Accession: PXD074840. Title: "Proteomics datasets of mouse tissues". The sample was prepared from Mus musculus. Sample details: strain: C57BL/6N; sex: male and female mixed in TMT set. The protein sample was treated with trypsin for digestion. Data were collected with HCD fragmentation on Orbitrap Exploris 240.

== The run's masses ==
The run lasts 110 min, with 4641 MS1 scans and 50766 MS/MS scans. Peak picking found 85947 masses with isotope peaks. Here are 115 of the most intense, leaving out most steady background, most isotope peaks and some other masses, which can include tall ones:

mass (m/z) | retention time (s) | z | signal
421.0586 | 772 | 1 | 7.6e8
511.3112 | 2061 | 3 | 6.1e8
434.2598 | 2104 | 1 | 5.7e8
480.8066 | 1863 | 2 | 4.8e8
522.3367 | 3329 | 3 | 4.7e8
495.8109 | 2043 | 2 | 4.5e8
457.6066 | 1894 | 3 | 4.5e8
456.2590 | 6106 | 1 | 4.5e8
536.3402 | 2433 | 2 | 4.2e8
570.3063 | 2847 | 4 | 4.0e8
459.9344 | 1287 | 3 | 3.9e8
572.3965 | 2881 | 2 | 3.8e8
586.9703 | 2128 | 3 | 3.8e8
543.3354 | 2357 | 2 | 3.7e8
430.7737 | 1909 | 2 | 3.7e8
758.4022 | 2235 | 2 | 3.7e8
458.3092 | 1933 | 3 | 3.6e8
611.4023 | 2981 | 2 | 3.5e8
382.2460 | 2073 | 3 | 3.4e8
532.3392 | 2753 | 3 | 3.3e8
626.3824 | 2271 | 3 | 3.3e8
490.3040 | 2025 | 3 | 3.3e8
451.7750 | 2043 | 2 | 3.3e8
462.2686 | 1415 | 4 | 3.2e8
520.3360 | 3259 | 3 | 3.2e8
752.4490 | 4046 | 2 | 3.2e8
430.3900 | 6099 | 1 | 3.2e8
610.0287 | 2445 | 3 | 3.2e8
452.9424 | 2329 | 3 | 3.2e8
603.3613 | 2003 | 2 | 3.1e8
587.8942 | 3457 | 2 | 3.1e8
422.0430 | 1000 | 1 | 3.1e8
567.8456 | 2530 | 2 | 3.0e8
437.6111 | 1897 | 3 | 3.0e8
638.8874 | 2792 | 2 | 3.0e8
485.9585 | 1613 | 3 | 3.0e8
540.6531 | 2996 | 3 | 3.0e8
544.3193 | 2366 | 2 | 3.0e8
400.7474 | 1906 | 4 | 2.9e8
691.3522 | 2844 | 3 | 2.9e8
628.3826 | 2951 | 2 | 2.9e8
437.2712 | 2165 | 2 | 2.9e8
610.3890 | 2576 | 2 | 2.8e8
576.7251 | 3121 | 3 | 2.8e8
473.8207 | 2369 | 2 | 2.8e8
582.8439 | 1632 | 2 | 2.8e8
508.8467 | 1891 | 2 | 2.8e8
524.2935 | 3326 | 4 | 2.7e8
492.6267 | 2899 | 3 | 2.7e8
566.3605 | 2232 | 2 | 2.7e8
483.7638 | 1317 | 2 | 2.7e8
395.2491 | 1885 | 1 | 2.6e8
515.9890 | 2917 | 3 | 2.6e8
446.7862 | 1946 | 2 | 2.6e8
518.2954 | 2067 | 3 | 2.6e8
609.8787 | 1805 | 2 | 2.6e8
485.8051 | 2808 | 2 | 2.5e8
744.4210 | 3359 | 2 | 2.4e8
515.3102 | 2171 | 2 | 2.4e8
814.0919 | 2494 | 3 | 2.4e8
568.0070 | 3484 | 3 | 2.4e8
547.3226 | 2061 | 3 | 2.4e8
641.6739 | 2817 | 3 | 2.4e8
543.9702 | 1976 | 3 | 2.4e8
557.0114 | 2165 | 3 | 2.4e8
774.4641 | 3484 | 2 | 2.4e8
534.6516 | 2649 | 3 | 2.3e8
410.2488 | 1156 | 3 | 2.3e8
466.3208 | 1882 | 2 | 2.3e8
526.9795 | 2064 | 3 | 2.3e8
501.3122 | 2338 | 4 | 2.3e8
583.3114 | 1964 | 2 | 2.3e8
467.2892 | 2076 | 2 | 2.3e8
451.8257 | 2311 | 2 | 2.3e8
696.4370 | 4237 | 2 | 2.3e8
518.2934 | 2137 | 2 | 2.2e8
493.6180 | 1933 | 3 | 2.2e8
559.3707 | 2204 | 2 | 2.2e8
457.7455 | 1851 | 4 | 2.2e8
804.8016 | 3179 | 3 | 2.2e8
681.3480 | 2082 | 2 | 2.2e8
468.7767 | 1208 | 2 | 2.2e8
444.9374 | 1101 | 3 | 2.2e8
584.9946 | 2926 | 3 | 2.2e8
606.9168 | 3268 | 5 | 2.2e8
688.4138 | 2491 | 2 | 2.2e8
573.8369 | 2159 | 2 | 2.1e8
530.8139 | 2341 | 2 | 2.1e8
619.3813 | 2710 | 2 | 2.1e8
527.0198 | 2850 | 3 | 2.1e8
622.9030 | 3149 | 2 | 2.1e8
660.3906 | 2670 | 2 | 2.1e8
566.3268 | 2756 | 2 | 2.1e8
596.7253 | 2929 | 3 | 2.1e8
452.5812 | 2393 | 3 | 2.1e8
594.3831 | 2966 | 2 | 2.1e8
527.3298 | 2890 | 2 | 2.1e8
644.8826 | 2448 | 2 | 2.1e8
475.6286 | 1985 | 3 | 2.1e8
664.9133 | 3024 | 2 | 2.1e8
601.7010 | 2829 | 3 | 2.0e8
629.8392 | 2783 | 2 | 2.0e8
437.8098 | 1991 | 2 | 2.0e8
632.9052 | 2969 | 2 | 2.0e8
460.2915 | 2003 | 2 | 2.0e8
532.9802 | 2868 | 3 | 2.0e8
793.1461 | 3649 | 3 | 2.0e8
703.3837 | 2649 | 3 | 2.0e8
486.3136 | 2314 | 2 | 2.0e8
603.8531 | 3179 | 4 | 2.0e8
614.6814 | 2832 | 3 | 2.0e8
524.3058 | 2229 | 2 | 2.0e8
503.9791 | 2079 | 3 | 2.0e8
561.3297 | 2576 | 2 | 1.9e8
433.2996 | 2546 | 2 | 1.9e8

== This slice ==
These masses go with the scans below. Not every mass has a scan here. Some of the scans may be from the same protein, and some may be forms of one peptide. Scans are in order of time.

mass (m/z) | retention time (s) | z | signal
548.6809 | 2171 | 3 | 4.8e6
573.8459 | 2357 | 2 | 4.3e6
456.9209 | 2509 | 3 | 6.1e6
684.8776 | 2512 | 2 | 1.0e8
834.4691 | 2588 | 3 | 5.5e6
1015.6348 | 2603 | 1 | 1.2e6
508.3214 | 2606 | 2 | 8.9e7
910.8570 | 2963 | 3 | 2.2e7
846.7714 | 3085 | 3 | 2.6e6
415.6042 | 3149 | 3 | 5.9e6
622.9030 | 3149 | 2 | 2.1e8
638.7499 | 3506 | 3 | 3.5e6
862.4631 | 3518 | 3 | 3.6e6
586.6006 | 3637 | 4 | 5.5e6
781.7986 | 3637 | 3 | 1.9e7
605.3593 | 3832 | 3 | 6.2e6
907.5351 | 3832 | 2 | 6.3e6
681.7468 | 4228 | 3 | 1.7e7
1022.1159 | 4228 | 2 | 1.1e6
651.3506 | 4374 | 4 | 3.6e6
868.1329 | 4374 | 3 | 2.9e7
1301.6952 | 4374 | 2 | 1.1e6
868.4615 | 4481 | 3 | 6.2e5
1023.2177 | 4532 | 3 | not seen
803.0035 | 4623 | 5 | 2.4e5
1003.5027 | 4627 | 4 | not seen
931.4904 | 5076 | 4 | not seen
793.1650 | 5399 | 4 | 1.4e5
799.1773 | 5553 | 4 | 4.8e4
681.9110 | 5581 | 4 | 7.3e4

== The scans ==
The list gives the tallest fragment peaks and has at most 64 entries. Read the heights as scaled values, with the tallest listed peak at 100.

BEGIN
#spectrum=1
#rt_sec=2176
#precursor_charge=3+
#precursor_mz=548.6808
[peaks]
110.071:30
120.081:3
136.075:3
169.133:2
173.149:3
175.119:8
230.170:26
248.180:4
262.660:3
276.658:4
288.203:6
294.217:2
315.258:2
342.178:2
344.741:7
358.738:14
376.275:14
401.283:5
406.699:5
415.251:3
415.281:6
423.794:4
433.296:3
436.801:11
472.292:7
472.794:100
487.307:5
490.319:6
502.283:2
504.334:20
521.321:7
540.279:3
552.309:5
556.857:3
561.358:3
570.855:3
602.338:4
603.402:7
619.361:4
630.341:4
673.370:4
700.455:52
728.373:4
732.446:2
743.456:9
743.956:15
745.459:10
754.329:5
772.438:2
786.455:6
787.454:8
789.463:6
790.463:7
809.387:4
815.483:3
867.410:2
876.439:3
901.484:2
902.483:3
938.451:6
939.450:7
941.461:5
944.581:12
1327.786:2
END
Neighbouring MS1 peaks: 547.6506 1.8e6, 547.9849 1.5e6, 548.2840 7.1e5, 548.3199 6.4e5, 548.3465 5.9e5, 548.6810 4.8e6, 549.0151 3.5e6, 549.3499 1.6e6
Candidate: no confident match

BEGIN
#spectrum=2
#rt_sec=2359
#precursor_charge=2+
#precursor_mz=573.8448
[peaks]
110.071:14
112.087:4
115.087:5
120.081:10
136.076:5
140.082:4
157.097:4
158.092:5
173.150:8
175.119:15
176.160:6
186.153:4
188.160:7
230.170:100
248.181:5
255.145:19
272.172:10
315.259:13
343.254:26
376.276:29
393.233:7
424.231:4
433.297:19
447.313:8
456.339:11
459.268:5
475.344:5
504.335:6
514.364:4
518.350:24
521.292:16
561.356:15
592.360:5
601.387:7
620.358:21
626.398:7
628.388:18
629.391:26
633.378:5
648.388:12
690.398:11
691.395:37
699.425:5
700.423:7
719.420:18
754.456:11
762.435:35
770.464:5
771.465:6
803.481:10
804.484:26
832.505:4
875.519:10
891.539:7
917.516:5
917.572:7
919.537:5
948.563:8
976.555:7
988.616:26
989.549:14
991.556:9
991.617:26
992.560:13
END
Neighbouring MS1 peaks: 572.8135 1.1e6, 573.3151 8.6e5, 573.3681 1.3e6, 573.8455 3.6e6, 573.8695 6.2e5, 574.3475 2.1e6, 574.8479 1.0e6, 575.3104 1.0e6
Candidate: (+229.16)-YQVAALPR
Probability correct: 99%
Runners-up: n/a
From: 2-iminobutanoate/2-iminopropanoate deaminase (Rida, P52760)
What each peak is: 175.12 = y1; 272.17 = y2; 626.40 = y6; 754.46 = y7; 393.23 = b1; 521.29 = b2; 620.36 = b3; 691.40 = b4; 762.44 = b5; 875.52 = b6; 158.09 = y1-NH3; 255.15 = y2-NH3; 592.36 = a3; 112.09 = imm R-NH3; 136.08 = imm Y; 230.17 = cleaved tag

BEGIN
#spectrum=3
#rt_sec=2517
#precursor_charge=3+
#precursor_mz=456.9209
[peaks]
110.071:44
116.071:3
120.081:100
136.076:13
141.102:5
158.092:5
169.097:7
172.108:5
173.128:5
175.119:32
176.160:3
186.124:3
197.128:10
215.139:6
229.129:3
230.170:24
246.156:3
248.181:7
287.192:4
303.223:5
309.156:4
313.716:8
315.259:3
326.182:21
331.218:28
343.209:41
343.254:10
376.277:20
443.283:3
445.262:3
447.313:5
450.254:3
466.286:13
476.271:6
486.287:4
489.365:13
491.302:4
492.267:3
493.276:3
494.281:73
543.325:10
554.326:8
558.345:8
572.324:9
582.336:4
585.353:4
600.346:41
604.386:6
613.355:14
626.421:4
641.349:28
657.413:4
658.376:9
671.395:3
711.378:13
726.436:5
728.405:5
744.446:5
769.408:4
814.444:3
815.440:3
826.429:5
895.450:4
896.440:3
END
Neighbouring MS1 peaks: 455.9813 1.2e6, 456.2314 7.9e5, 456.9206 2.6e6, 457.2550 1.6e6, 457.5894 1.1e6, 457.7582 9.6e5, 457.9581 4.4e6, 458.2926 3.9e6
Candidate: (+229.16)-TYFQGSLPAR
Probability correct: 99%
Runners-up: n/a
From: 2-iminobutanoate/2-iminopropanoate deaminase (Rida, P52760)
What each peak is: 175.12 = y1; 246.16 = y2; 343.21 = y3; 172.11 = y3++; 543.33 = y5; 600.35 = y6; 728.41 = y7; 331.22 = b1; 494.28 = b2; 641.35 = b3; 769.41 = b4; 826.43 = b5; 158.09 = y1-NH3; 229.13 = y2-NH3; 326.18 = y3-NH3; 582.34 = y6-H2O; 711.38 = y7-NH3; 476.27 = b2-H2O; 895.45 = b6-H2O; 896.44 = b6-NH3; 303.22 = a1; 466.29 = a2; 613.36 = a3; 141.10 = PA-CO internal; 169.10 = PA internal; 120.08 = imm F; 136.08 = imm Y; 230.17 = cleaved tag

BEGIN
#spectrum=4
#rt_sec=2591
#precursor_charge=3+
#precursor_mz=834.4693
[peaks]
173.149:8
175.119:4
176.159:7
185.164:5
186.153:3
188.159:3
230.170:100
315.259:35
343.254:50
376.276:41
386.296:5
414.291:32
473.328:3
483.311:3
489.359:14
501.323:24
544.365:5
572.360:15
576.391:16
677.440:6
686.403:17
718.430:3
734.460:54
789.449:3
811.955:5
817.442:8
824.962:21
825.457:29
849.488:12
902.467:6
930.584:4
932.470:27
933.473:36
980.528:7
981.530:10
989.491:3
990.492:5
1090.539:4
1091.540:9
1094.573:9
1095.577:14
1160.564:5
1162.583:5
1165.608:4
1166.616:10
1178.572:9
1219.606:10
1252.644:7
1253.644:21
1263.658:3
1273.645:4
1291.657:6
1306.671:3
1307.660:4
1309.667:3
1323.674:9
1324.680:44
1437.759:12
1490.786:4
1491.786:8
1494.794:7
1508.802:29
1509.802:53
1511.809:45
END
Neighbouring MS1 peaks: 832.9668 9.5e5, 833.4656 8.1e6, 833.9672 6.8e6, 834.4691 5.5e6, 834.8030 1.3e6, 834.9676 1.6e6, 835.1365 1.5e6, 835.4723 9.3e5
Candidate: VISTTK(+229.16)APAAIGPYSQAVQVDR
Probability correct: 45%
Runners-up: (+229.16)-IPSRFFNSSSFARGIDIK(+229.16) isolated at M+1 (prob. 5%)
The fragments do not clearly separate these candidates.
From: 2-iminobutanoate/2-iminopropanoate deaminase (Rida, P52760), if the peptide is right
What each peak is for the first candidate: 175.12 = y1; 902.47 = y8; 1162.58 = y10; 1219.61 = y11; 930.58 = b7; 185.16 = a2; 230.17 = cleaved tag

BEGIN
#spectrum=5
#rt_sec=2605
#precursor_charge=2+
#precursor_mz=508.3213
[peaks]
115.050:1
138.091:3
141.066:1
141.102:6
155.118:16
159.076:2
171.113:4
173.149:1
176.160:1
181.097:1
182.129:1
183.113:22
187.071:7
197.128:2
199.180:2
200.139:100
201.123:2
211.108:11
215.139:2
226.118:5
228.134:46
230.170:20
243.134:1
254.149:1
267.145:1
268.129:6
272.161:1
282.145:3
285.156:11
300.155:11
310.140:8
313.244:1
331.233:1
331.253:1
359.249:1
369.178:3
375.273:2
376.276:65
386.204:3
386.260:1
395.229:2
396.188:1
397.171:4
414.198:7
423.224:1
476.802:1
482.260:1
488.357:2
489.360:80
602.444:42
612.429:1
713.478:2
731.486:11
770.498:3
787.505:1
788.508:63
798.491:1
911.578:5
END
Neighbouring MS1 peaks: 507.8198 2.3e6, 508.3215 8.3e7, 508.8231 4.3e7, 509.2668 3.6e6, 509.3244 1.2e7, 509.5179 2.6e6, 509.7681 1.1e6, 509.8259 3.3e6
Candidate: NLGEILK(+229.16)
Probability correct: 98%
Runners-up: n/a
From: 2-iminobutanoate/2-iminopropanoate deaminase (Rida, P52760) (or a close relative)
What each peak is: 376.28 = y1; 489.36 = y2; 602.44 = y3; 731.49 = y4; 788.51 = y5; 228.13 = b2; 285.16 = b3; 414.20 = b4; 359.25 = y1-NH3; 713.48 = y4-H2O; 770.50 = y5-H2O; 211.11 = b2-NH3; 267.15 = b3-H2O; 268.13 = b3-NH3; 396.19 = b4-H2O; 397.17 = b4-NH3; 200.14 = a2; 386.20 = a4; 159.08 = GE-CO internal; 171.11 = LG internal; 187.07 = GE internal; 215.14 = EI-CO internal; 243.13 = EI internal; 282.15 = LGE-H2O internal; 300.16 = LGE internal; 230.17 = cleaved tag

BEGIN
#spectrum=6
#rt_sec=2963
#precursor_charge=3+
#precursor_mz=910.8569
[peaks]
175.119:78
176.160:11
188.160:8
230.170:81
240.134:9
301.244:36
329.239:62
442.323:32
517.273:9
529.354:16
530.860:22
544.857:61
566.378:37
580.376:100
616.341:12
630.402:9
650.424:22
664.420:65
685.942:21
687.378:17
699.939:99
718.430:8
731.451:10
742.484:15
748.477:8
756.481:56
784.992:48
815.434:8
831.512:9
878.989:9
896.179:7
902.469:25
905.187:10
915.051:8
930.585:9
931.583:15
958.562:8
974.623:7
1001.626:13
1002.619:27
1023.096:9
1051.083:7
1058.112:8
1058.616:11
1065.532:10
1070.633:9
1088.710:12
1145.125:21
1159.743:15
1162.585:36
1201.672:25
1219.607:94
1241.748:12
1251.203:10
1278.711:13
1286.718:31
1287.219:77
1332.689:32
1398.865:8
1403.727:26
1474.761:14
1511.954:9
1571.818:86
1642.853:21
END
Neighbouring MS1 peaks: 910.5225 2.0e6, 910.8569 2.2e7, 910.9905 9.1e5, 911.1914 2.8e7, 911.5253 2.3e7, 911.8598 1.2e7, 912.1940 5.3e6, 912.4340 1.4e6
Candidate: (+229.16)-VISTTK(+229.16)APAAIGPYSQAVQVDR
Probability correct: 99%
Runners-up: n/a
From: 2-iminobutanoate/2-iminopropanoate deaminase (Rida, P52760)
What each peak is: 175.12 = y1; 517.27 = y4; 616.34 = y5; 687.38 = y6; 815.43 = y7; 902.47 = y8; 1065.53 = y9; 1162.59 = y10; 1219.61 = y11; 1332.69 = y12; 1403.73 = y13; 1474.76 = y14; 1571.82 = y15; 1642.85 = y16; 1051.08 = y18++; 1145.13 = y20++; 1201.67 = y21++; 329.24 = b1; 442.32 = b2; 529.35 = b3; 630.40 = b4; 731.45 = b5; 1088.71 = b6; 544.86 = b6++; 1159.74 = b7; 580.38 = b7++; 664.42 = b9++; 1398.87 = b10; 699.94 = b10++; 1511.95 = b11; 756.48 = b11++; 784.99 = b12++; 915.05 = b14++; 958.56 = b15++; 1058.11 = b17++; 301.24 = a1; 905.19 = prec-NH3+++; 240.13 = APA internal; 230.17 = cleaved tag; 1058.62 = b17++ isotope

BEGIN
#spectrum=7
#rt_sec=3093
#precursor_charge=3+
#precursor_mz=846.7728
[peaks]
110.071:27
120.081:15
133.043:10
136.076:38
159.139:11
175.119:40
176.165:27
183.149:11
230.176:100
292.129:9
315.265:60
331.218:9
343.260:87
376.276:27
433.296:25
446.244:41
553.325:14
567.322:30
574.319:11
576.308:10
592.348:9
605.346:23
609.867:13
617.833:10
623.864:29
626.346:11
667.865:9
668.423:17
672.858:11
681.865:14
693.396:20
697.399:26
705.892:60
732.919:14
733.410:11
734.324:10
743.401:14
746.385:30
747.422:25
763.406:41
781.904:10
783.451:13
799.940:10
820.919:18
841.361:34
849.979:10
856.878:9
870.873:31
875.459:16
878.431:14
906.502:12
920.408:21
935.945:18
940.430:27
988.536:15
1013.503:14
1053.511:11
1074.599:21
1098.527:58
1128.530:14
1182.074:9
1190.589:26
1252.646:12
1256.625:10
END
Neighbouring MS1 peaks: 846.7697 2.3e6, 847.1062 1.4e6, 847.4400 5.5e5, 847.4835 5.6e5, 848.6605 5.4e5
Candidate: (+229.16)-LPLDDDDDK(+229.16)IVGGYTC(+57.02)QR
Probability correct: 99%
Runners-up: n/a
From: trypsin (Prss3b, Q9CPN9)
What each peak is: 175.12 = y1; 841.36 = y7; 940.43 = y8; 1053.51 = y9; 705.89 = y10++; 763.41 = y11++; 820.92 = y12++; 878.43 = y13++; 935.95 = y14++; 1098.53 = y17++; 343.26 = b1; 668.42 = b4; 783.45 = b5; 1013.50 = b7; 1128.53 = b8; 743.40 = b9++; 799.94 = b10++; 906.50 = b13++; 315.27 = a1; 133.04 = imm C(cam); 136.08 = imm Y

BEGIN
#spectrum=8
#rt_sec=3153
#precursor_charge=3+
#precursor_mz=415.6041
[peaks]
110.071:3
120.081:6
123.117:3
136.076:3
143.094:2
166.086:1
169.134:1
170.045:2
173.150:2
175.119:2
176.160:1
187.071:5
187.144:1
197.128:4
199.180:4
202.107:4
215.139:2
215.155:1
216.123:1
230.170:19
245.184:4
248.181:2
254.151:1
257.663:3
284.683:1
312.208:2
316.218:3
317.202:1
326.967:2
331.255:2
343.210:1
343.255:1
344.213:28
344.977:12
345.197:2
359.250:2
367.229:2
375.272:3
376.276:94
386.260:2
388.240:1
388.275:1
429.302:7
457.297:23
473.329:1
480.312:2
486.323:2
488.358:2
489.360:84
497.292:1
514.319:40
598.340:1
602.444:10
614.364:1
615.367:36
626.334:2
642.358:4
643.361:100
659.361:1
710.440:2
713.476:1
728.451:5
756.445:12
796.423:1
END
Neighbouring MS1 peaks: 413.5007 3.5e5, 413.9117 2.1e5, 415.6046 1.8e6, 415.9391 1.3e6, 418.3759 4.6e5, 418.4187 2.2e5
Compared with scan 5, the neutral mass is about 229.16 Da heavier. The peaks in common include that scan's y1, y2 and y3. Moved by the same mass: that scan's b2 to 457.30, b3 to 514.32, b4 to 643.36.
Candidate: (+229.16)-NLGEILK(+229.16)
Probability correct: 99%
Runners-up: n/a
From: 2-iminobutanoate/2-iminopropanoate deaminase (Rida, P52760) (or a close relative)
What each peak is: 376.28 = y1; 489.36 = y2; 245.18 = y2++; 602.44 = y3; 344.21 = b1; 457.30 = b2; 514.32 = b3; 643.36 = b4; 756.45 = b5; 359.25 = y1-NH3; 713.48 = y4-H2O; 497.29 = b3-NH3; 626.33 = b4-NH3; 316.22 = a1; 429.30 = a2; 486.32 = a3; 615.37 = a4; 728.45 = a5; 187.07 = GE internal; 230.17 = cleaved tag

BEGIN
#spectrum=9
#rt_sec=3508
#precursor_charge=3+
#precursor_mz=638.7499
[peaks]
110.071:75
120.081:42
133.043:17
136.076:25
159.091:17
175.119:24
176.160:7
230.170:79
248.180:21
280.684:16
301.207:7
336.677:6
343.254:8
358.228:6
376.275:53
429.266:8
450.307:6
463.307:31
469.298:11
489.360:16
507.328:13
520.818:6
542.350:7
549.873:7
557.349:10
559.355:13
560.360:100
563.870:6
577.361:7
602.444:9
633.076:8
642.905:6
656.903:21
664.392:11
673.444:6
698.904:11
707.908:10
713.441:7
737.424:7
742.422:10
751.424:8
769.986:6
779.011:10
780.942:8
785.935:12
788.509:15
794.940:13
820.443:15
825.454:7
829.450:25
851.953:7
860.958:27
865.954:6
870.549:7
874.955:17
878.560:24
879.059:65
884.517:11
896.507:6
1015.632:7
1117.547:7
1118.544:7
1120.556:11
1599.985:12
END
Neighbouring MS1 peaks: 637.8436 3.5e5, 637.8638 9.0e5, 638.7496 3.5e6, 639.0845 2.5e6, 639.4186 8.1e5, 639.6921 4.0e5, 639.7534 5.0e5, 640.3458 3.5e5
Against scan 8, this peptide measures about 669.44 Da heavier. Shared peaks include scan 8's y1, y2 and y3.
Candidate: (+229.16)-QALK(+229.16)NLGEILK(+229.16)
Probability correct: 99%
Runners-up: n/a
From: 2-iminobutanoate/2-iminopropanoate deaminase (Rida, P52760)
What each peak is: 376.28 = y1; 489.36 = y2; 602.44 = y3; 788.51 = y5; 1015.63 = y7; 779.01 = y10++; 358.23 = b1; 429.27 = b2; 542.35 = b3; 450.31 = b4++; 507.33 = b5++; 563.87 = b6++; 656.90 = b8++; 713.44 = b9++; 769.99 = b10++; 633.08 = prec-NH3+++; 230.17 = cleaved tag

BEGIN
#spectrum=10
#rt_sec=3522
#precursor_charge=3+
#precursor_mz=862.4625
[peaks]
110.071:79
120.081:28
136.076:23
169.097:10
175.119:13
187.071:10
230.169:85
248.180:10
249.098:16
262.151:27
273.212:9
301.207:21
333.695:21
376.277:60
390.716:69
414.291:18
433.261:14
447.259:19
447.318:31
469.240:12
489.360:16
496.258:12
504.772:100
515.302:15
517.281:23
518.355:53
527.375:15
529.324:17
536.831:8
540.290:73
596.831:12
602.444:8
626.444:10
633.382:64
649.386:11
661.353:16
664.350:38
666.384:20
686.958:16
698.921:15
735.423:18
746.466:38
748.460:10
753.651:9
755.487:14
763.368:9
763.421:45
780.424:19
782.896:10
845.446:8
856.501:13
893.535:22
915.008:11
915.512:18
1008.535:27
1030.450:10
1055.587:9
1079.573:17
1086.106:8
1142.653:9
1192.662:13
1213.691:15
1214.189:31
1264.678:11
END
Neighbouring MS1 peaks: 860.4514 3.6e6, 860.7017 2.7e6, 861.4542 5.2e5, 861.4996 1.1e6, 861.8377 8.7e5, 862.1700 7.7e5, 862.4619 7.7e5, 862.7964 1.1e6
Candidate: (+229.16)-LGEHNIDALEGGEQFIDAAK(+229.16)
Probability correct: 99%
Runners-up: n/a
From: trypsin (Prss3b, Q9CPN9)
What each peak is: 376.28 = y1; 447.32 = y2; 518.36 = y3; 633.38 = y4; 746.47 = y5; 893.54 = y6; 1264.68 = y10; 529.32 = b3; 666.38 = b4; 333.70 = b4++; 780.42 = b5; 390.72 = b5++; 447.26 = b6++; 1008.54 = b7; 504.77 = b7++; 1079.57 = b8; 540.29 = b8++; 1192.66 = b9; 596.83 = b9++; 661.35 = b10++; 782.90 = b13++; 496.26 = b7-NH3++; 187.07 = GE internal; 110.07 = imm H; 120.08 = imm F; 230.17 = cleaved tag

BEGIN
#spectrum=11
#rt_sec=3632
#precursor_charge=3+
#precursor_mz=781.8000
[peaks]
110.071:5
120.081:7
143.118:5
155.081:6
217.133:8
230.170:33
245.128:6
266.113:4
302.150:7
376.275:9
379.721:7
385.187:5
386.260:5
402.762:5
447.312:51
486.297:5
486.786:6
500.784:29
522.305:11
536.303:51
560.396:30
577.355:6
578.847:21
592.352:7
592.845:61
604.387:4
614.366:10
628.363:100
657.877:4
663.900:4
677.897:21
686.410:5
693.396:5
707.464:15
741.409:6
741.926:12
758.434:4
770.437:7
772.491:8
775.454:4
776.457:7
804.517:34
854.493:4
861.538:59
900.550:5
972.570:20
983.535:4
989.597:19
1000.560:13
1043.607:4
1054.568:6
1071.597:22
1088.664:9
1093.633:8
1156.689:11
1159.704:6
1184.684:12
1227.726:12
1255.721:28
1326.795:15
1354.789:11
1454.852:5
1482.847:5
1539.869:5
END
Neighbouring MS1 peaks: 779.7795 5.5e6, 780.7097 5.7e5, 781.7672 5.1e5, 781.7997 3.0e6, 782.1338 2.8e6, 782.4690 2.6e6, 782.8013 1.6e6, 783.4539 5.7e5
Candidate: (+229.16)-GSRVEIEAIAVQGPFIK(+229.16)A
Probability correct: 99%
Runners-up: n/a
From: 2-iminobutanoate/2-iminopropanoate deaminase (Rida, P52760)
What each peak is: 447.31 = y2; 560.40 = y3; 707.46 = y4; 804.52 = y5; 402.76 = y5++; 861.54 = y6; 989.60 = y7; 1088.66 = y8; 1159.70 = y9; 758.43 = b5; 379.72 = b5++; 1000.56 = b7; 500.78 = b7++; 1071.60 = b8; 536.30 = b8++; 1184.68 = b9; 592.85 = b9++; 1255.72 = b10; 628.36 = b10++; 1354.79 = b11; 677.90 = b11++; 1482.85 = b12; 741.93 = b12++; 1539.87 = b13; 770.44 = b13++; 972.57 = y7-NH3; 486.79 = y7-NH3++; 1326.80 = y11-NH3; 663.90 = y11-NH3++; 1454.85 = y12-H2O; 741.41 = b5-NH3; 854.49 = b6-NH3; 983.54 = b7-NH3; 1054.57 = b8-NH3; 1043.61 = a8; 1156.69 = a9; 1227.73 = a10; 155.08 = GP internal; 217.13 = PF-CO internal; 245.13 = PF internal; 302.15 = GPF internal; 120.08 = imm F; 230.17 = cleaved tag

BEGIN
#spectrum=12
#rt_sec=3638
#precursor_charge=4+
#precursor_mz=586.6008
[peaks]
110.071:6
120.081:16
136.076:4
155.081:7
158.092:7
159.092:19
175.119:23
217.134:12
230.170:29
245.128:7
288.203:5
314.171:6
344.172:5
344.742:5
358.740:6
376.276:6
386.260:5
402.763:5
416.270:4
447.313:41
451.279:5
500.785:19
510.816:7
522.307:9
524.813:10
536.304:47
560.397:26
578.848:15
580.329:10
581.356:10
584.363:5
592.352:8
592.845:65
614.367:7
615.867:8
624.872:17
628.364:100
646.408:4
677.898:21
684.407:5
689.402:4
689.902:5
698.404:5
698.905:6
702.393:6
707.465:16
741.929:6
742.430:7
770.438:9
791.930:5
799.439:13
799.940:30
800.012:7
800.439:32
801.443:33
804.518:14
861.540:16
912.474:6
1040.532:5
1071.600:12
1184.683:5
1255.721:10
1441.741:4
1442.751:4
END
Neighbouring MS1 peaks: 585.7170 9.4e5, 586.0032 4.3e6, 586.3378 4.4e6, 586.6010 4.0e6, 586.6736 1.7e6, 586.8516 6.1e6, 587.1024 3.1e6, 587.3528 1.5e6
Same neutral mass as scan 11, in a different charge state and at about the same time. The peaks in common include scan 11's b12++, b13++, y2, y3, y4, y5, y5++ and y6.
Candidate: (+229.16)-GSRVEIEAIAVQGPFIK(+229.16)A
Probability correct: 99%
Runners-up: n/a
From: 2-iminobutanoate/2-iminopropanoate deaminase (Rida, P52760)
What each peak is: 447.31 = y2; 560.40 = y3; 707.47 = y4; 804.52 = y5; 402.76 = y5++; 861.54 = y6; 500.79 = b7++; 1071.60 = b8; 536.30 = b8++; 1184.68 = b9; 592.85 = b9++; 1255.72 = b10; 628.36 = b10++; 677.90 = b11++; 741.93 = b12++; 770.44 = b13++; 155.08 = GP internal; 217.13 = PF-CO internal; 245.13 = PF internal; 314.17 = IEA internal; 120.08 = imm F; 230.17 = cleaved tag; 742.43 = b12++ isotope

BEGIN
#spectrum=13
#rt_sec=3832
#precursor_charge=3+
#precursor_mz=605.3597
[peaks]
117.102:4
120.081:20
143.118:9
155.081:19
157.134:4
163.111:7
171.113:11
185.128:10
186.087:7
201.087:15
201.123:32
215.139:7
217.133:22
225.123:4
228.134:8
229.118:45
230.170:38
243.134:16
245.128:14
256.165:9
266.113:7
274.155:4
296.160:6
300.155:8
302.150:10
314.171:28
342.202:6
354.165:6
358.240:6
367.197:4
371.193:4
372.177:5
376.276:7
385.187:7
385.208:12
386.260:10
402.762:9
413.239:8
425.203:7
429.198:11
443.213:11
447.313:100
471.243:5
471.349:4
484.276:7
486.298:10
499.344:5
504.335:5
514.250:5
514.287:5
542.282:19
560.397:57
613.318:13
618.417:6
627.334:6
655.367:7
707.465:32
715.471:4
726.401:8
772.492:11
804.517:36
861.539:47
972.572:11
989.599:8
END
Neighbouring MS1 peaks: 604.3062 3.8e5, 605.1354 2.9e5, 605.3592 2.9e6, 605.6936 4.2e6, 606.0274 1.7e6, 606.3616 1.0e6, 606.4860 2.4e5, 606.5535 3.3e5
Against scan 12, this peptide measures about 529.32 Da lighter. Shared peaks include that scan's y2, y3, y4, y5, y5++ and y6. Shifted by that mass: that scan's b8 to 542.28 (b5 here), b9 to 655.37 (b6 here), b10 to 726.40 (b7 here).
Candidate: VEIEAIAVQGPFIK(+229.16)A
Probability correct: 99%
Runners-up: n/a
From: 2-iminobutanoate/2-iminopropanoate deaminase (Rida, P52760)
What each peak is: 447.31 = y2; 560.40 = y3; 707.47 = y4; 804.52 = y5; 402.76 = y5++; 861.54 = y6; 989.60 = y7; 229.12 = b2; 342.20 = b3; 471.24 = b4; 542.28 = b5; 655.37 = b6; 726.40 = b7; 972.57 = y7-NH3; 201.12 = a2; 514.29 = a5; 143.12 = AV-CO internal; 155.08 = GP internal; 157.13 = AI-CO internal; 171.11 = AV internal; 185.13 = AI internal; 186.09 = QG internal; 201.09 = EA internal; 215.14 = EI-CO internal; 217.13 = PF-CO internal; 225.12 = EI-H2O internal; 228.13 = VQ internal; 243.13 = EI internal; 245.13 = PF internal; 256.17 = AIA internal; 296.16 = IEA-H2O internal; 302.15 = GPF internal; 314.17 = IEA internal; 354.17 = EIE-H2O internal; 372.18 = EIE internal; 385.21 = EAIA internal; 443.21 = EIEA internal; 471.35 = IK(+229.16) internal; 618.42 = FIK(+229.16) internal; 715.47 = PFIK(+229.16) internal; 120.08 = imm F; 230.17 = cleaved tag

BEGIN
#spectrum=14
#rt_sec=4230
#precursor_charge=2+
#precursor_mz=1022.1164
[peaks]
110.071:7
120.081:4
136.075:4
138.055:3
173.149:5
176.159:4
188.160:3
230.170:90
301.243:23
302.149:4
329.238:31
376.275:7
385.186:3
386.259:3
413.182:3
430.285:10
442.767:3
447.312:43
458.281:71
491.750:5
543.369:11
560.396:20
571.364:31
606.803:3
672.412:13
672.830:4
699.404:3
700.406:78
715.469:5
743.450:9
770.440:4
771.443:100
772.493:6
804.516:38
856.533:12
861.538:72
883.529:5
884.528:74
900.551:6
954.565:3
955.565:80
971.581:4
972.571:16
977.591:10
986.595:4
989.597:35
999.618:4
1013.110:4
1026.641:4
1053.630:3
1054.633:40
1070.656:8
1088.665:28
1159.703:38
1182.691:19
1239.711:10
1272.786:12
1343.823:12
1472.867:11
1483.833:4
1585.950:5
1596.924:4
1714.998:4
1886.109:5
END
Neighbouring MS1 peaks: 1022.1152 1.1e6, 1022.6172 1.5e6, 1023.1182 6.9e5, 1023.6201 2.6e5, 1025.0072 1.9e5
Compared with scan 13, the neutral mass is about 229.16 Da heavier. Recurring here: that scan's y2, y3, y5, y6 and y7. Moved by the same mass: scan 13's b2 to 458.28, b3 to 571.36, b4 to 700.41, b5 to 771.44, b6 to 884.53.
Candidate: (+229.16)-VEIEAIAVQGPFIK(+229.16)A
Probability correct: 99%
Runners-up: n/a
From: 2-iminobutanoate/2-iminopropanoate deaminase (Rida, P52760)
What each peak is: 447.31 = y2; 560.40 = y3; 804.52 = y5; 861.54 = y6; 989.60 = y7; 1088.67 = y8; 1159.70 = y9; 1272.79 = y10; 1343.82 = y11; 672.41 = y11++; 1472.87 = y12; 1585.95 = y13; 1715.00 = y14; 329.24 = b1; 458.28 = b2; 571.36 = b3; 700.41 = b4; 771.44 = b5; 884.53 = b6; 955.57 = b7; 1054.63 = b8; 1182.69 = b9; 1239.71 = b10; 1483.83 = b12; 1596.92 = b13; 977.59 = b14++; 972.57 = y7-NH3; 301.24 = a1; 430.29 = a2; 543.37 = a3; 743.45 = a5; 856.53 = a6; 1026.64 = a8; 1013.11 = prec-H2O++; 302.15 = GPF internal; 715.47 = PFIK(+229.16) internal; 120.08 = imm F; 230.17 = cleaved tag

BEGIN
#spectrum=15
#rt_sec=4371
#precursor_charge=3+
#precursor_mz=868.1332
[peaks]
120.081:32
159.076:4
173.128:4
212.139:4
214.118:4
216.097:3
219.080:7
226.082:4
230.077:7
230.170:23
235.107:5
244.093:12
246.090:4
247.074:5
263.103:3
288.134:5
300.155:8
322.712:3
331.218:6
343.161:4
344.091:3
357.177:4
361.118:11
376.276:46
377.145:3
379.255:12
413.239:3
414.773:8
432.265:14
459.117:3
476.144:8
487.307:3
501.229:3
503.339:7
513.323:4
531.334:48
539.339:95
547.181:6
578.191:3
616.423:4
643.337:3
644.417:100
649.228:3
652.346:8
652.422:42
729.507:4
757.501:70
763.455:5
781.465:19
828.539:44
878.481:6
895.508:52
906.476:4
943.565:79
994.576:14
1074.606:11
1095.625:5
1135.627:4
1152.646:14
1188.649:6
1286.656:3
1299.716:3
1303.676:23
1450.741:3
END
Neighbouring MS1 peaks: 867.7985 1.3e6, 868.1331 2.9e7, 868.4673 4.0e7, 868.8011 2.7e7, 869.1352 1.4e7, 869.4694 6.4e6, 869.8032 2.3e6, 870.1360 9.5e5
Candidate: (+229.16)-TTVLLADMNDFGTVNEIYK(+229.16)
Probability correct: 99%
Runners-up: n/a
From: 2-iminobutanoate/2-iminopropanoate deaminase (Rida, P52760)
What each peak is: 376.28 = y1; 539.34 = y2; 652.42 = y3; 781.47 = y4; 895.51 = y5; 994.58 = y6; 1095.63 = y7; 1152.65 = y8; 1299.72 = y9; 331.22 = b1; 432.27 = b2; 531.33 = b3; 644.42 = b4; 757.50 = b5; 828.54 = b6; 943.57 = b7; 1074.61 = b8; 1188.65 = b9; 1303.68 = b10; 1450.74 = b11; 763.46 = y4-H2O; 878.48 = y5-NH3; 1135.63 = y8-NH3; 513.32 = b3-H2O; 1286.66 = b10-NH3; 503.34 = a3; 616.42 = a4; 729.51 = a5; 159.08 = GT internal; 214.12 = VN internal; 216.10 = NE-CO internal; 219.08 = DM-CO internal; 226.08 = NE-H2O internal; 230.08 = ND internal; 235.11 = DF-CO internal; 244.09 = NE internal; 246.09 = MN internal; 247.07 = DM internal; 263.10 = DF internal; 300.16 = LAD internal; 343.16 = VNE internal; 357.18 = NEI internal; 361.12 = DMN internal; 377.15 = NDF internal; 413.24 = LLAD internal; 476.14 = DMND internal; 120.08 = imm F; 230.17 = cleaved tag

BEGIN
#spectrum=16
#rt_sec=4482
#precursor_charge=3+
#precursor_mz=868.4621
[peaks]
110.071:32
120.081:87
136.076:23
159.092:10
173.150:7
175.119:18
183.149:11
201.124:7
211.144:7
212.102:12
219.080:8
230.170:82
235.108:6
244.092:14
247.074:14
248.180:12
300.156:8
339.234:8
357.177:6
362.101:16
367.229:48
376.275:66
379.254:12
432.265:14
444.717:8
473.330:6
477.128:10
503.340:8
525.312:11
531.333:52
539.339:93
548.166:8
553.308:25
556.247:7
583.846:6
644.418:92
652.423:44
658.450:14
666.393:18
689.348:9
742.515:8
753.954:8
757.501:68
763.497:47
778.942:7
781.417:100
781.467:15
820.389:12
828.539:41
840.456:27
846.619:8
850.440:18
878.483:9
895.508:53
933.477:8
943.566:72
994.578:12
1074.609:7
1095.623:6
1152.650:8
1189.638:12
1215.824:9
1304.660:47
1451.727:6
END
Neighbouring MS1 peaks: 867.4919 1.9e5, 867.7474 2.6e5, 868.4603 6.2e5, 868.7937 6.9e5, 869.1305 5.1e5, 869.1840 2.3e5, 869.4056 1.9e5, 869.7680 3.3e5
Against scan 15, the neutral mass is about 0.99 Da heavier. Recurring here: scan 15's y1, y2, y3, y4, y5, y6, y7 and y8. Shifted by that mass: scan 15's b9 to 1189.64, b10 to 1304.66, b11 to 1451.73.
Candidate: (+229.16)-TTVLLADMN(+0.98)DFGTVNEIYK(+229.16)
Probability correct: 98%
Runners-up: n/a
From: 2-iminobutanoate/2-iminopropanoate deaminase (Rida, P52760)
What each peak is: 376.28 = y1; 539.34 = y2; 652.42 = y3; 781.47 = y4; 895.51 = y5; 994.58 = y6; 1095.62 = y7; 1152.65 = y8; 432.27 = b2; 531.33 = b3; 644.42 = b4; 757.50 = b5; 828.54 = b6; 943.57 = b7; 1074.61 = b8; 1189.64 = b9; 1304.66 = b10; 1451.73 = b11; 878.48 = y5-NH3; 503.34 = a3; 201.12 = TV internal; 219.08 = DM-CO internal; 244.09 = NE internal; 247.07 = DM internal; 300.16 = LAD internal; 357.18 = NEI internal; 362.10 = DMN(+0.98) internal; 477.13 = DMN(+0.98)D internal; 120.08 = imm F; 136.08 = imm Y; 230.17 = cleaved tag

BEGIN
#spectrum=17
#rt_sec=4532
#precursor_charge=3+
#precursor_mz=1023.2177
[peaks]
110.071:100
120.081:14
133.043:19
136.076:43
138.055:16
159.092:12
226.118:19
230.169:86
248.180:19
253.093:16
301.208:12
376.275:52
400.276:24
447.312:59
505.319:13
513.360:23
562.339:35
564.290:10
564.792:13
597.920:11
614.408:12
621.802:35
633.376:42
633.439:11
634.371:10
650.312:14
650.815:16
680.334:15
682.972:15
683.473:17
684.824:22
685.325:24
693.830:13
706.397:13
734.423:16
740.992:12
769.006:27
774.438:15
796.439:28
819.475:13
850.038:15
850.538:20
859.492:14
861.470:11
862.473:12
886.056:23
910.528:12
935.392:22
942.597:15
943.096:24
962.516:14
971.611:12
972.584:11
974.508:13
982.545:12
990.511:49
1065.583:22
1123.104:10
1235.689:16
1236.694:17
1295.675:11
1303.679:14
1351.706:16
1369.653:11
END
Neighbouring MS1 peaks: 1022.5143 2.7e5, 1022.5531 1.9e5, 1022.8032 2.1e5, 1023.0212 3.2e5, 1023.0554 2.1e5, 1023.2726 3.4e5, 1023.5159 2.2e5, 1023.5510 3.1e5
Candidate: (+229.16)-IVC(+57.02)SGLLQASSSNLISGSVMSIEEK(+229.16)
Probability correct: 90%
Runners-up: n/a
From: Prenylcysteine oxidase 1 (Pcyox1, Q9CQF9)
What each peak is: 376.28 = y1; 505.32 = y2; 634.37 = y3; 1295.68 = y10; 859.49 = b6; 972.58 = b7; 133.04 = imm C(cam); 230.17 = cleaved tag

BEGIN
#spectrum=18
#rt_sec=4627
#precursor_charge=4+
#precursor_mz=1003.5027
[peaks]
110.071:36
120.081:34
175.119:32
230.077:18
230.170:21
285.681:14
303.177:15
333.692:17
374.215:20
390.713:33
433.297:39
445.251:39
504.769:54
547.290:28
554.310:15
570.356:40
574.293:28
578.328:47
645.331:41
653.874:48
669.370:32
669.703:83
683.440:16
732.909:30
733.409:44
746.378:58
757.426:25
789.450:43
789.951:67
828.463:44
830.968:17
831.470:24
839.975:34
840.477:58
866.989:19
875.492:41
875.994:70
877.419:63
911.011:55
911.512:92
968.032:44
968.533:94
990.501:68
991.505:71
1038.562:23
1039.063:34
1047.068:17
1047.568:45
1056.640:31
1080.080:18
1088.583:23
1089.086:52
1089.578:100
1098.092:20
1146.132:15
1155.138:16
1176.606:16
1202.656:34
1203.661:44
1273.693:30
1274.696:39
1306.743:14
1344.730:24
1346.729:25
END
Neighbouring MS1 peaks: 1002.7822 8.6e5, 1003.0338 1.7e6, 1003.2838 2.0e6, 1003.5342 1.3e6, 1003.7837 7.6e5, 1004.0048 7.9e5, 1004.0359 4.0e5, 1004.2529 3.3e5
Candidate: (+229.16)-MWPLAFGSGVGLGMAYSNC(+57.02)QHDFQAPYLLHGK(+229.16)
Probability correct: 90%
Runners-up: n/a
From: MICOS complex subunit Mic10 (Micos10, Q7TNS2)
What each peak is: 433.30 = y2; 570.36 = y3; 285.68 = y3++; 683.44 = y4; 1056.64 = y7; 547.29 = b2; 757.43 = b4; 828.46 = b5; 1176.61 = b9; 110.07 = imm H; 120.08 = imm F; 230.17 = cleaved tag

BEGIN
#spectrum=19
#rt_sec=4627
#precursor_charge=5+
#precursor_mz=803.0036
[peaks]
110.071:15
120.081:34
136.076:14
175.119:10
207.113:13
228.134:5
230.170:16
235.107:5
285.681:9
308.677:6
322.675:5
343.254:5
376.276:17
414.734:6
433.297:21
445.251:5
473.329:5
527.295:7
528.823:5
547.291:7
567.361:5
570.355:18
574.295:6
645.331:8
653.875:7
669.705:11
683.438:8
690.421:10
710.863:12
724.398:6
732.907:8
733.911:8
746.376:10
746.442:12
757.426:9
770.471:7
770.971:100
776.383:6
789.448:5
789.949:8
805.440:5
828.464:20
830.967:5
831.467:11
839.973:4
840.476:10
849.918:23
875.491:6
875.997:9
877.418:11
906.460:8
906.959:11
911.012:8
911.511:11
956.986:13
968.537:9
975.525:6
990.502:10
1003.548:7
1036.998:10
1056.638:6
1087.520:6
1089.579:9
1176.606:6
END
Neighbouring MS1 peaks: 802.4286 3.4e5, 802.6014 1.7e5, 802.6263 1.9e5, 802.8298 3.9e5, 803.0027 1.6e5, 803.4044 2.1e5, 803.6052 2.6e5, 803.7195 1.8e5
The same neutral mass as scan 18, at another charge and at about the same time. The peaks in common include that scan's b4, b5, b9, y2, y3, y3++, y4 and y7.
Candidate: (+229.16)-MWPLAFGSGVGLGMAYSNC(+57.02)QHDFQAPYLLHGK(+229.16)
Probability correct: 90%
Runners-up: n/a
From: MICOS complex subunit Mic10 (Micos10, Q7TNS2)
What each peak is: 376.28 = y1; 433.30 = y2; 570.36 = y3; 285.68 = y3++; 683.44 = y4; 1056.64 = y7; 528.82 = y7++; 547.29 = b2; 757.43 = b4; 828.46 = b5; 975.53 = b6; 1176.61 = b9; 228.13 = GLG internal; 527.30 = YLLH internal; 110.07 = imm H; 120.08 = imm F; 136.08 = imm Y; 230.17 = cleaved tag

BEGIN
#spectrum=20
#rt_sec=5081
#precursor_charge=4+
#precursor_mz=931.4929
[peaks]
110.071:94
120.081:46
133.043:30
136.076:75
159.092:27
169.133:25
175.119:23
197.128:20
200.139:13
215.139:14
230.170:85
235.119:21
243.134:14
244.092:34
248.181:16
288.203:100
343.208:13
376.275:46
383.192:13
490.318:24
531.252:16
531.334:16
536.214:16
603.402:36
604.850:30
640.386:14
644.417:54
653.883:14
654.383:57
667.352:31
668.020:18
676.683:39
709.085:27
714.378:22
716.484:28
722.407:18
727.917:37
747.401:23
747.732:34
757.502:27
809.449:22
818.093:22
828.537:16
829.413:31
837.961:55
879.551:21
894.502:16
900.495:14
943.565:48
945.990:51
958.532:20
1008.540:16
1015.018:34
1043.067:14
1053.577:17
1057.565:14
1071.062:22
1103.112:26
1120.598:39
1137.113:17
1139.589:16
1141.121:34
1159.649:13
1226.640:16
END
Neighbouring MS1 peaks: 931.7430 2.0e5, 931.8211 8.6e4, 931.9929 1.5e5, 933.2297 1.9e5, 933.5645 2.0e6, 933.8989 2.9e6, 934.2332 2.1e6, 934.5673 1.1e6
Relative to scan 15, this peptide measures about 1120.56 Da heavier. Recurring here: scan 15's b3, b4, b5, b6 and b7.
Candidate: (+229.16)-TTVLLADMNDFGTVNEIYK(+229.16)TYFQGSLPAR
Probability correct: 90%
Runners-up: n/a
From: 2-iminobutanoate/2-iminopropanoate deaminase (Rida, P52760)
What each peak is: 175.12 = y1; 343.21 = y3; 1139.59 = y10; 1008.54 = y15++; 1137.11 = y18++; 531.33 = b3; 644.42 = b4; 757.50 = b5; 828.54 = b6; 943.57 = b7; 120.08 = imm F; 136.08 = imm Y; 230.17 = cleaved tag

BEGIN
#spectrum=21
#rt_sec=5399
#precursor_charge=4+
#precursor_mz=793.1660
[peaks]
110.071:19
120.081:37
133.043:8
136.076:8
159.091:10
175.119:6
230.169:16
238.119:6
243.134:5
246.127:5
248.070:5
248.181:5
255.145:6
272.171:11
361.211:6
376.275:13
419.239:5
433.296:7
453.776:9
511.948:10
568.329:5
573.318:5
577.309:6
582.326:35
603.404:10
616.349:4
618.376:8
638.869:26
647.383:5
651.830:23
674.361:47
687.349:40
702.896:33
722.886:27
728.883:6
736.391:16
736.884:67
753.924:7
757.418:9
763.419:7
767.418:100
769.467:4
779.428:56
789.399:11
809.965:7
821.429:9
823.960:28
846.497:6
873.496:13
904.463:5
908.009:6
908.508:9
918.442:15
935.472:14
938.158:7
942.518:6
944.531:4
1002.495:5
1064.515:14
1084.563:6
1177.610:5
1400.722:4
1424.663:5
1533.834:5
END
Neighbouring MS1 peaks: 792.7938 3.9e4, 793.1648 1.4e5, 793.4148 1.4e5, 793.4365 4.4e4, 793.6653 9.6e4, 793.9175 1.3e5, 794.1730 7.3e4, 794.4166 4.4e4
Candidate: (+229.16)-FK(+229.16)GDQELQEIVSC(+57.02)IENFPSAFPR
Probability correct: 99%
Runners-up: n/a
From: Cytochrome P450 4A10 (Cyp4a10, O88833)
What each peak is: 175.12 = y1; 272.17 = y2; 419.24 = y3; 577.31 = y5; 674.36 = y6; 821.43 = y7; 935.47 = y8; 1064.52 = y9; 1424.66 = y12; 453.78 = b4++; 582.33 = b6++; 638.87 = b7++; 702.90 = b8++; 1533.83 = b9; 767.42 = b9++; 823.96 = b10++; 873.50 = b11++; 255.15 = y2-NH3; 918.44 = y8-NH3; 573.32 = b6-H2O++; 908.01 = b12-H2O++; 243.13 = EL internal; 248.07 = SC(+57.02) internal; 120.08 = imm F; 133.04 = imm C(cam); 230.17 = cleaved tag; 908.51 = b12-H2O++ isotope

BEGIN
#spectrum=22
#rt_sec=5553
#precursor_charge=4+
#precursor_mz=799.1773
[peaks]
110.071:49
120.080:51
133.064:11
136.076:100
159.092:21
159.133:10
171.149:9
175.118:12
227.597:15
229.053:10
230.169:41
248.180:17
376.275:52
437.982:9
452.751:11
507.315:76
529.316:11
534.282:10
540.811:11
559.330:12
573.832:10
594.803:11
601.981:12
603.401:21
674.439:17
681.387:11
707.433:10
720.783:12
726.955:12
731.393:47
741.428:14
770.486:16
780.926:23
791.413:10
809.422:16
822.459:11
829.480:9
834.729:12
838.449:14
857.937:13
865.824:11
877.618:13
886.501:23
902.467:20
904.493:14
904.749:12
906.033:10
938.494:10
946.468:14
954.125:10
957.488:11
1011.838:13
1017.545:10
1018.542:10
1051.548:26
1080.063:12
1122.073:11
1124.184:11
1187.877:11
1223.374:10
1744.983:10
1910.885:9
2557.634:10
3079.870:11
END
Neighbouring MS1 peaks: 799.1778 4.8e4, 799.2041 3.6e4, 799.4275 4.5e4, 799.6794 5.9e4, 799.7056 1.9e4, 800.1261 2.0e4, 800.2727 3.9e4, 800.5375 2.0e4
Candidate: (+229.16)-LADQDSSIEIFQHISLMTLDTVMK(+229.16)
Probability correct: 90%
Runners-up: n/a
From: Cytochrome P450 4A10 (Cyp4a10, O88833)
What each peak is: 376.28 = y1; 507.32 = y2; 707.43 = y4; 822.46 = y5; 529.32 = b3; 946.47 = b7; 957.49 = b15++; 938.49 = y14-NH3++; 110.07 = imm H; 120.08 = imm F; 230.17 = cleaved tag

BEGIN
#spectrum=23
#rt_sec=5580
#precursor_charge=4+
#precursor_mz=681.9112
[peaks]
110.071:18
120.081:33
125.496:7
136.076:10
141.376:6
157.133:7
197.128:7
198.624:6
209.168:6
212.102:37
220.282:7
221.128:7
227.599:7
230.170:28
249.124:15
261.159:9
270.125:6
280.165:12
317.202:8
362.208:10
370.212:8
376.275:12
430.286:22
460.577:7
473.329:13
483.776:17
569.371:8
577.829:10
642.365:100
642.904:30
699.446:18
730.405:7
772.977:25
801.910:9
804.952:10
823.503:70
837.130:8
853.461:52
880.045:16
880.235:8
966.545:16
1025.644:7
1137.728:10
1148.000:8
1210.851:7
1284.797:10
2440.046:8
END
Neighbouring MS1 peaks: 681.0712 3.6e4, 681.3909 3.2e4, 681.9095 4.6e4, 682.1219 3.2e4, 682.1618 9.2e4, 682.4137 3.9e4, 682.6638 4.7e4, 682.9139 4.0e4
Candidate: (+229.16)-SLPDPNLITFLFLLEHLK(+229.16)R
Probability correct: 99%
Runners-up: n/a
From: Active breakpoint cluster region-related protein (Abr, Q5SSL4)
What each peak is: 1137.73 = y7; 569.37 = y7++; 1284.80 = y8; 642.90 = y8++; 699.45 = y9++; 772.98 = y10++; 823.50 = y11++; 880.05 = y12++; 317.20 = b1; 430.29 = b2; 642.37 = b4; 853.46 = b6; 966.55 = b7; 212.10 = PN internal; 221.13 = TF-CO internal; 249.12 = TF internal; 261.16 = FL internal; 362.21 = ITF internal; 110.07 = imm H; 120.08 = imm F; 230.17 = cleaved tag

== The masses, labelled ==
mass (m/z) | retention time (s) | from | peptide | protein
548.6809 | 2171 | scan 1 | no label | -
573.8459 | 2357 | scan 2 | (+229.16)-YQVAALPR | Rida
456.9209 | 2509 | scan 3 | (+229.16)-TYFQGSLPAR | Rida
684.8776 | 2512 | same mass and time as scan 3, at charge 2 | (+229.16)-TYFQGSLPAR | Rida
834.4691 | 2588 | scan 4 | VISTTK(+229.16)APAAIGPYSQAVQVDR (only a guess) | Rida, if the peptide is right
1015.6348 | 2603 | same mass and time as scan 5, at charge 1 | NLGEILK(+229.16) | Rida (or a close relative)
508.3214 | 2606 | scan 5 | NLGEILK(+229.16) | Rida (or a close relative)
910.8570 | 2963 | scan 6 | (+229.16)-VISTTK(+229.16)APAAIGPYSQAVQVDR | Rida
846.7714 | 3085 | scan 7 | (+229.16)-LPLDDDDDK(+229.16)IVGGYTC(+57.02)QR | Prss3b
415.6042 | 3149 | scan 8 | (+229.16)-NLGEILK(+229.16) | Rida (or a close relative)
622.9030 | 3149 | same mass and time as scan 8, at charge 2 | (+229.16)-NLGEILK(+229.16) | Rida (or a close relative)
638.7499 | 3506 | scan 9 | (+229.16)-QALK(+229.16)NLGEILK(+229.16) | Rida
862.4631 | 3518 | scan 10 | (+229.16)-LGEHNIDALEGGEQFIDAAK(+229.16) | Prss3b
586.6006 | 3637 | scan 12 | (+229.16)-GSRVEIEAIAVQGPFIK(+229.16)A | Rida
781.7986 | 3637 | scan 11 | (+229.16)-GSRVEIEAIAVQGPFIK(+229.16)A | Rida
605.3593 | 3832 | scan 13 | VEIEAIAVQGPFIK(+229.16)A | Rida
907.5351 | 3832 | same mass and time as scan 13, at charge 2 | VEIEAIAVQGPFIK(+229.16)A | Rida
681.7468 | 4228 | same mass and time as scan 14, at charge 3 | (+229.16)-VEIEAIAVQGPFIK(+229.16)A | Rida
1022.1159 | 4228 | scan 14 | (+229.16)-VEIEAIAVQGPFIK(+229.16)A | Rida
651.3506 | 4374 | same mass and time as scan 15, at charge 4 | (+229.16)-TTVLLADMNDFGTVNEIYK(+229.16) | Rida
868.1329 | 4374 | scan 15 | (+229.16)-TTVLLADMNDFGTVNEIYK(+229.16) | Rida
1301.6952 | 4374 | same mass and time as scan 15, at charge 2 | (+229.16)-TTVLLADMNDFGTVNEIYK(+229.16) | Rida
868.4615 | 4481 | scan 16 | (+229.16)-TTVLLADMN(+0.98)DFGTVNEIYK(+229.16) | Rida
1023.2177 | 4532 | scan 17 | (+229.16)-IVC(+57.02)SGLLQASSSNLISGSVMSIEEK(+229.16) | Pcyox1
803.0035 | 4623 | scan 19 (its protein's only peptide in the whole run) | (+229.16)-MWPLAFGSGVGLGMAYSNC(+57.02)QHDFQAPYLLHGK(+229.16) | Micos10 (rests on one peptide)
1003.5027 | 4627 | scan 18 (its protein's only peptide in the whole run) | (+229.16)-MWPLAFGSGVGLGMAYSNC(+57.02)QHDFQAPYLLHGK(+229.16) | Micos10 (rests on one peptide)
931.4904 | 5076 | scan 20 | (+229.16)-TTVLLADMNDFGTVNEIYK(+229.16)TYFQGSLPAR | Rida
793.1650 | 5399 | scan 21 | (+229.16)-FK(+229.16)GDQELQEIVSC(+57.02)IENFPSAFPR | Cyp4a10
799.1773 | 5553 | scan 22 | (+229.16)-LADQDSSIEIFQHISLMTLDTVMK(+229.16) | Cyp4a10
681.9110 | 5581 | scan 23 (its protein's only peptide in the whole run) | (+229.16)-SLPDPNLITFLFLLEHLK(+229.16)R | Abr (rests on one peptide)

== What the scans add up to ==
- Scans 2, 3, 5, 6, 8, 9, 11, 12, 13, 14, 15, 16 and 20: 9 peptides of 2-iminobutanoate/2-iminopropanoate deaminase (Rida, P52760). These scans cover residues 8-29, 57-67, 79-107 and 110-135 of its 135 residues. 1 of the peptides could also come from a close relative. Scan 4 may belong here too.
- Scans 7 and 10: 2 peptides of trypsin (Prss3b, Q9CPN9). These scans cover residues 16-33 and 74-93 of its 247 residues.
- Scans 21 and 22: 2 peptides of Cytochrome P450 4A10 (Cyp4a10, O88833). These scans cover residues 65-87 and 175-198 of its 509 residues.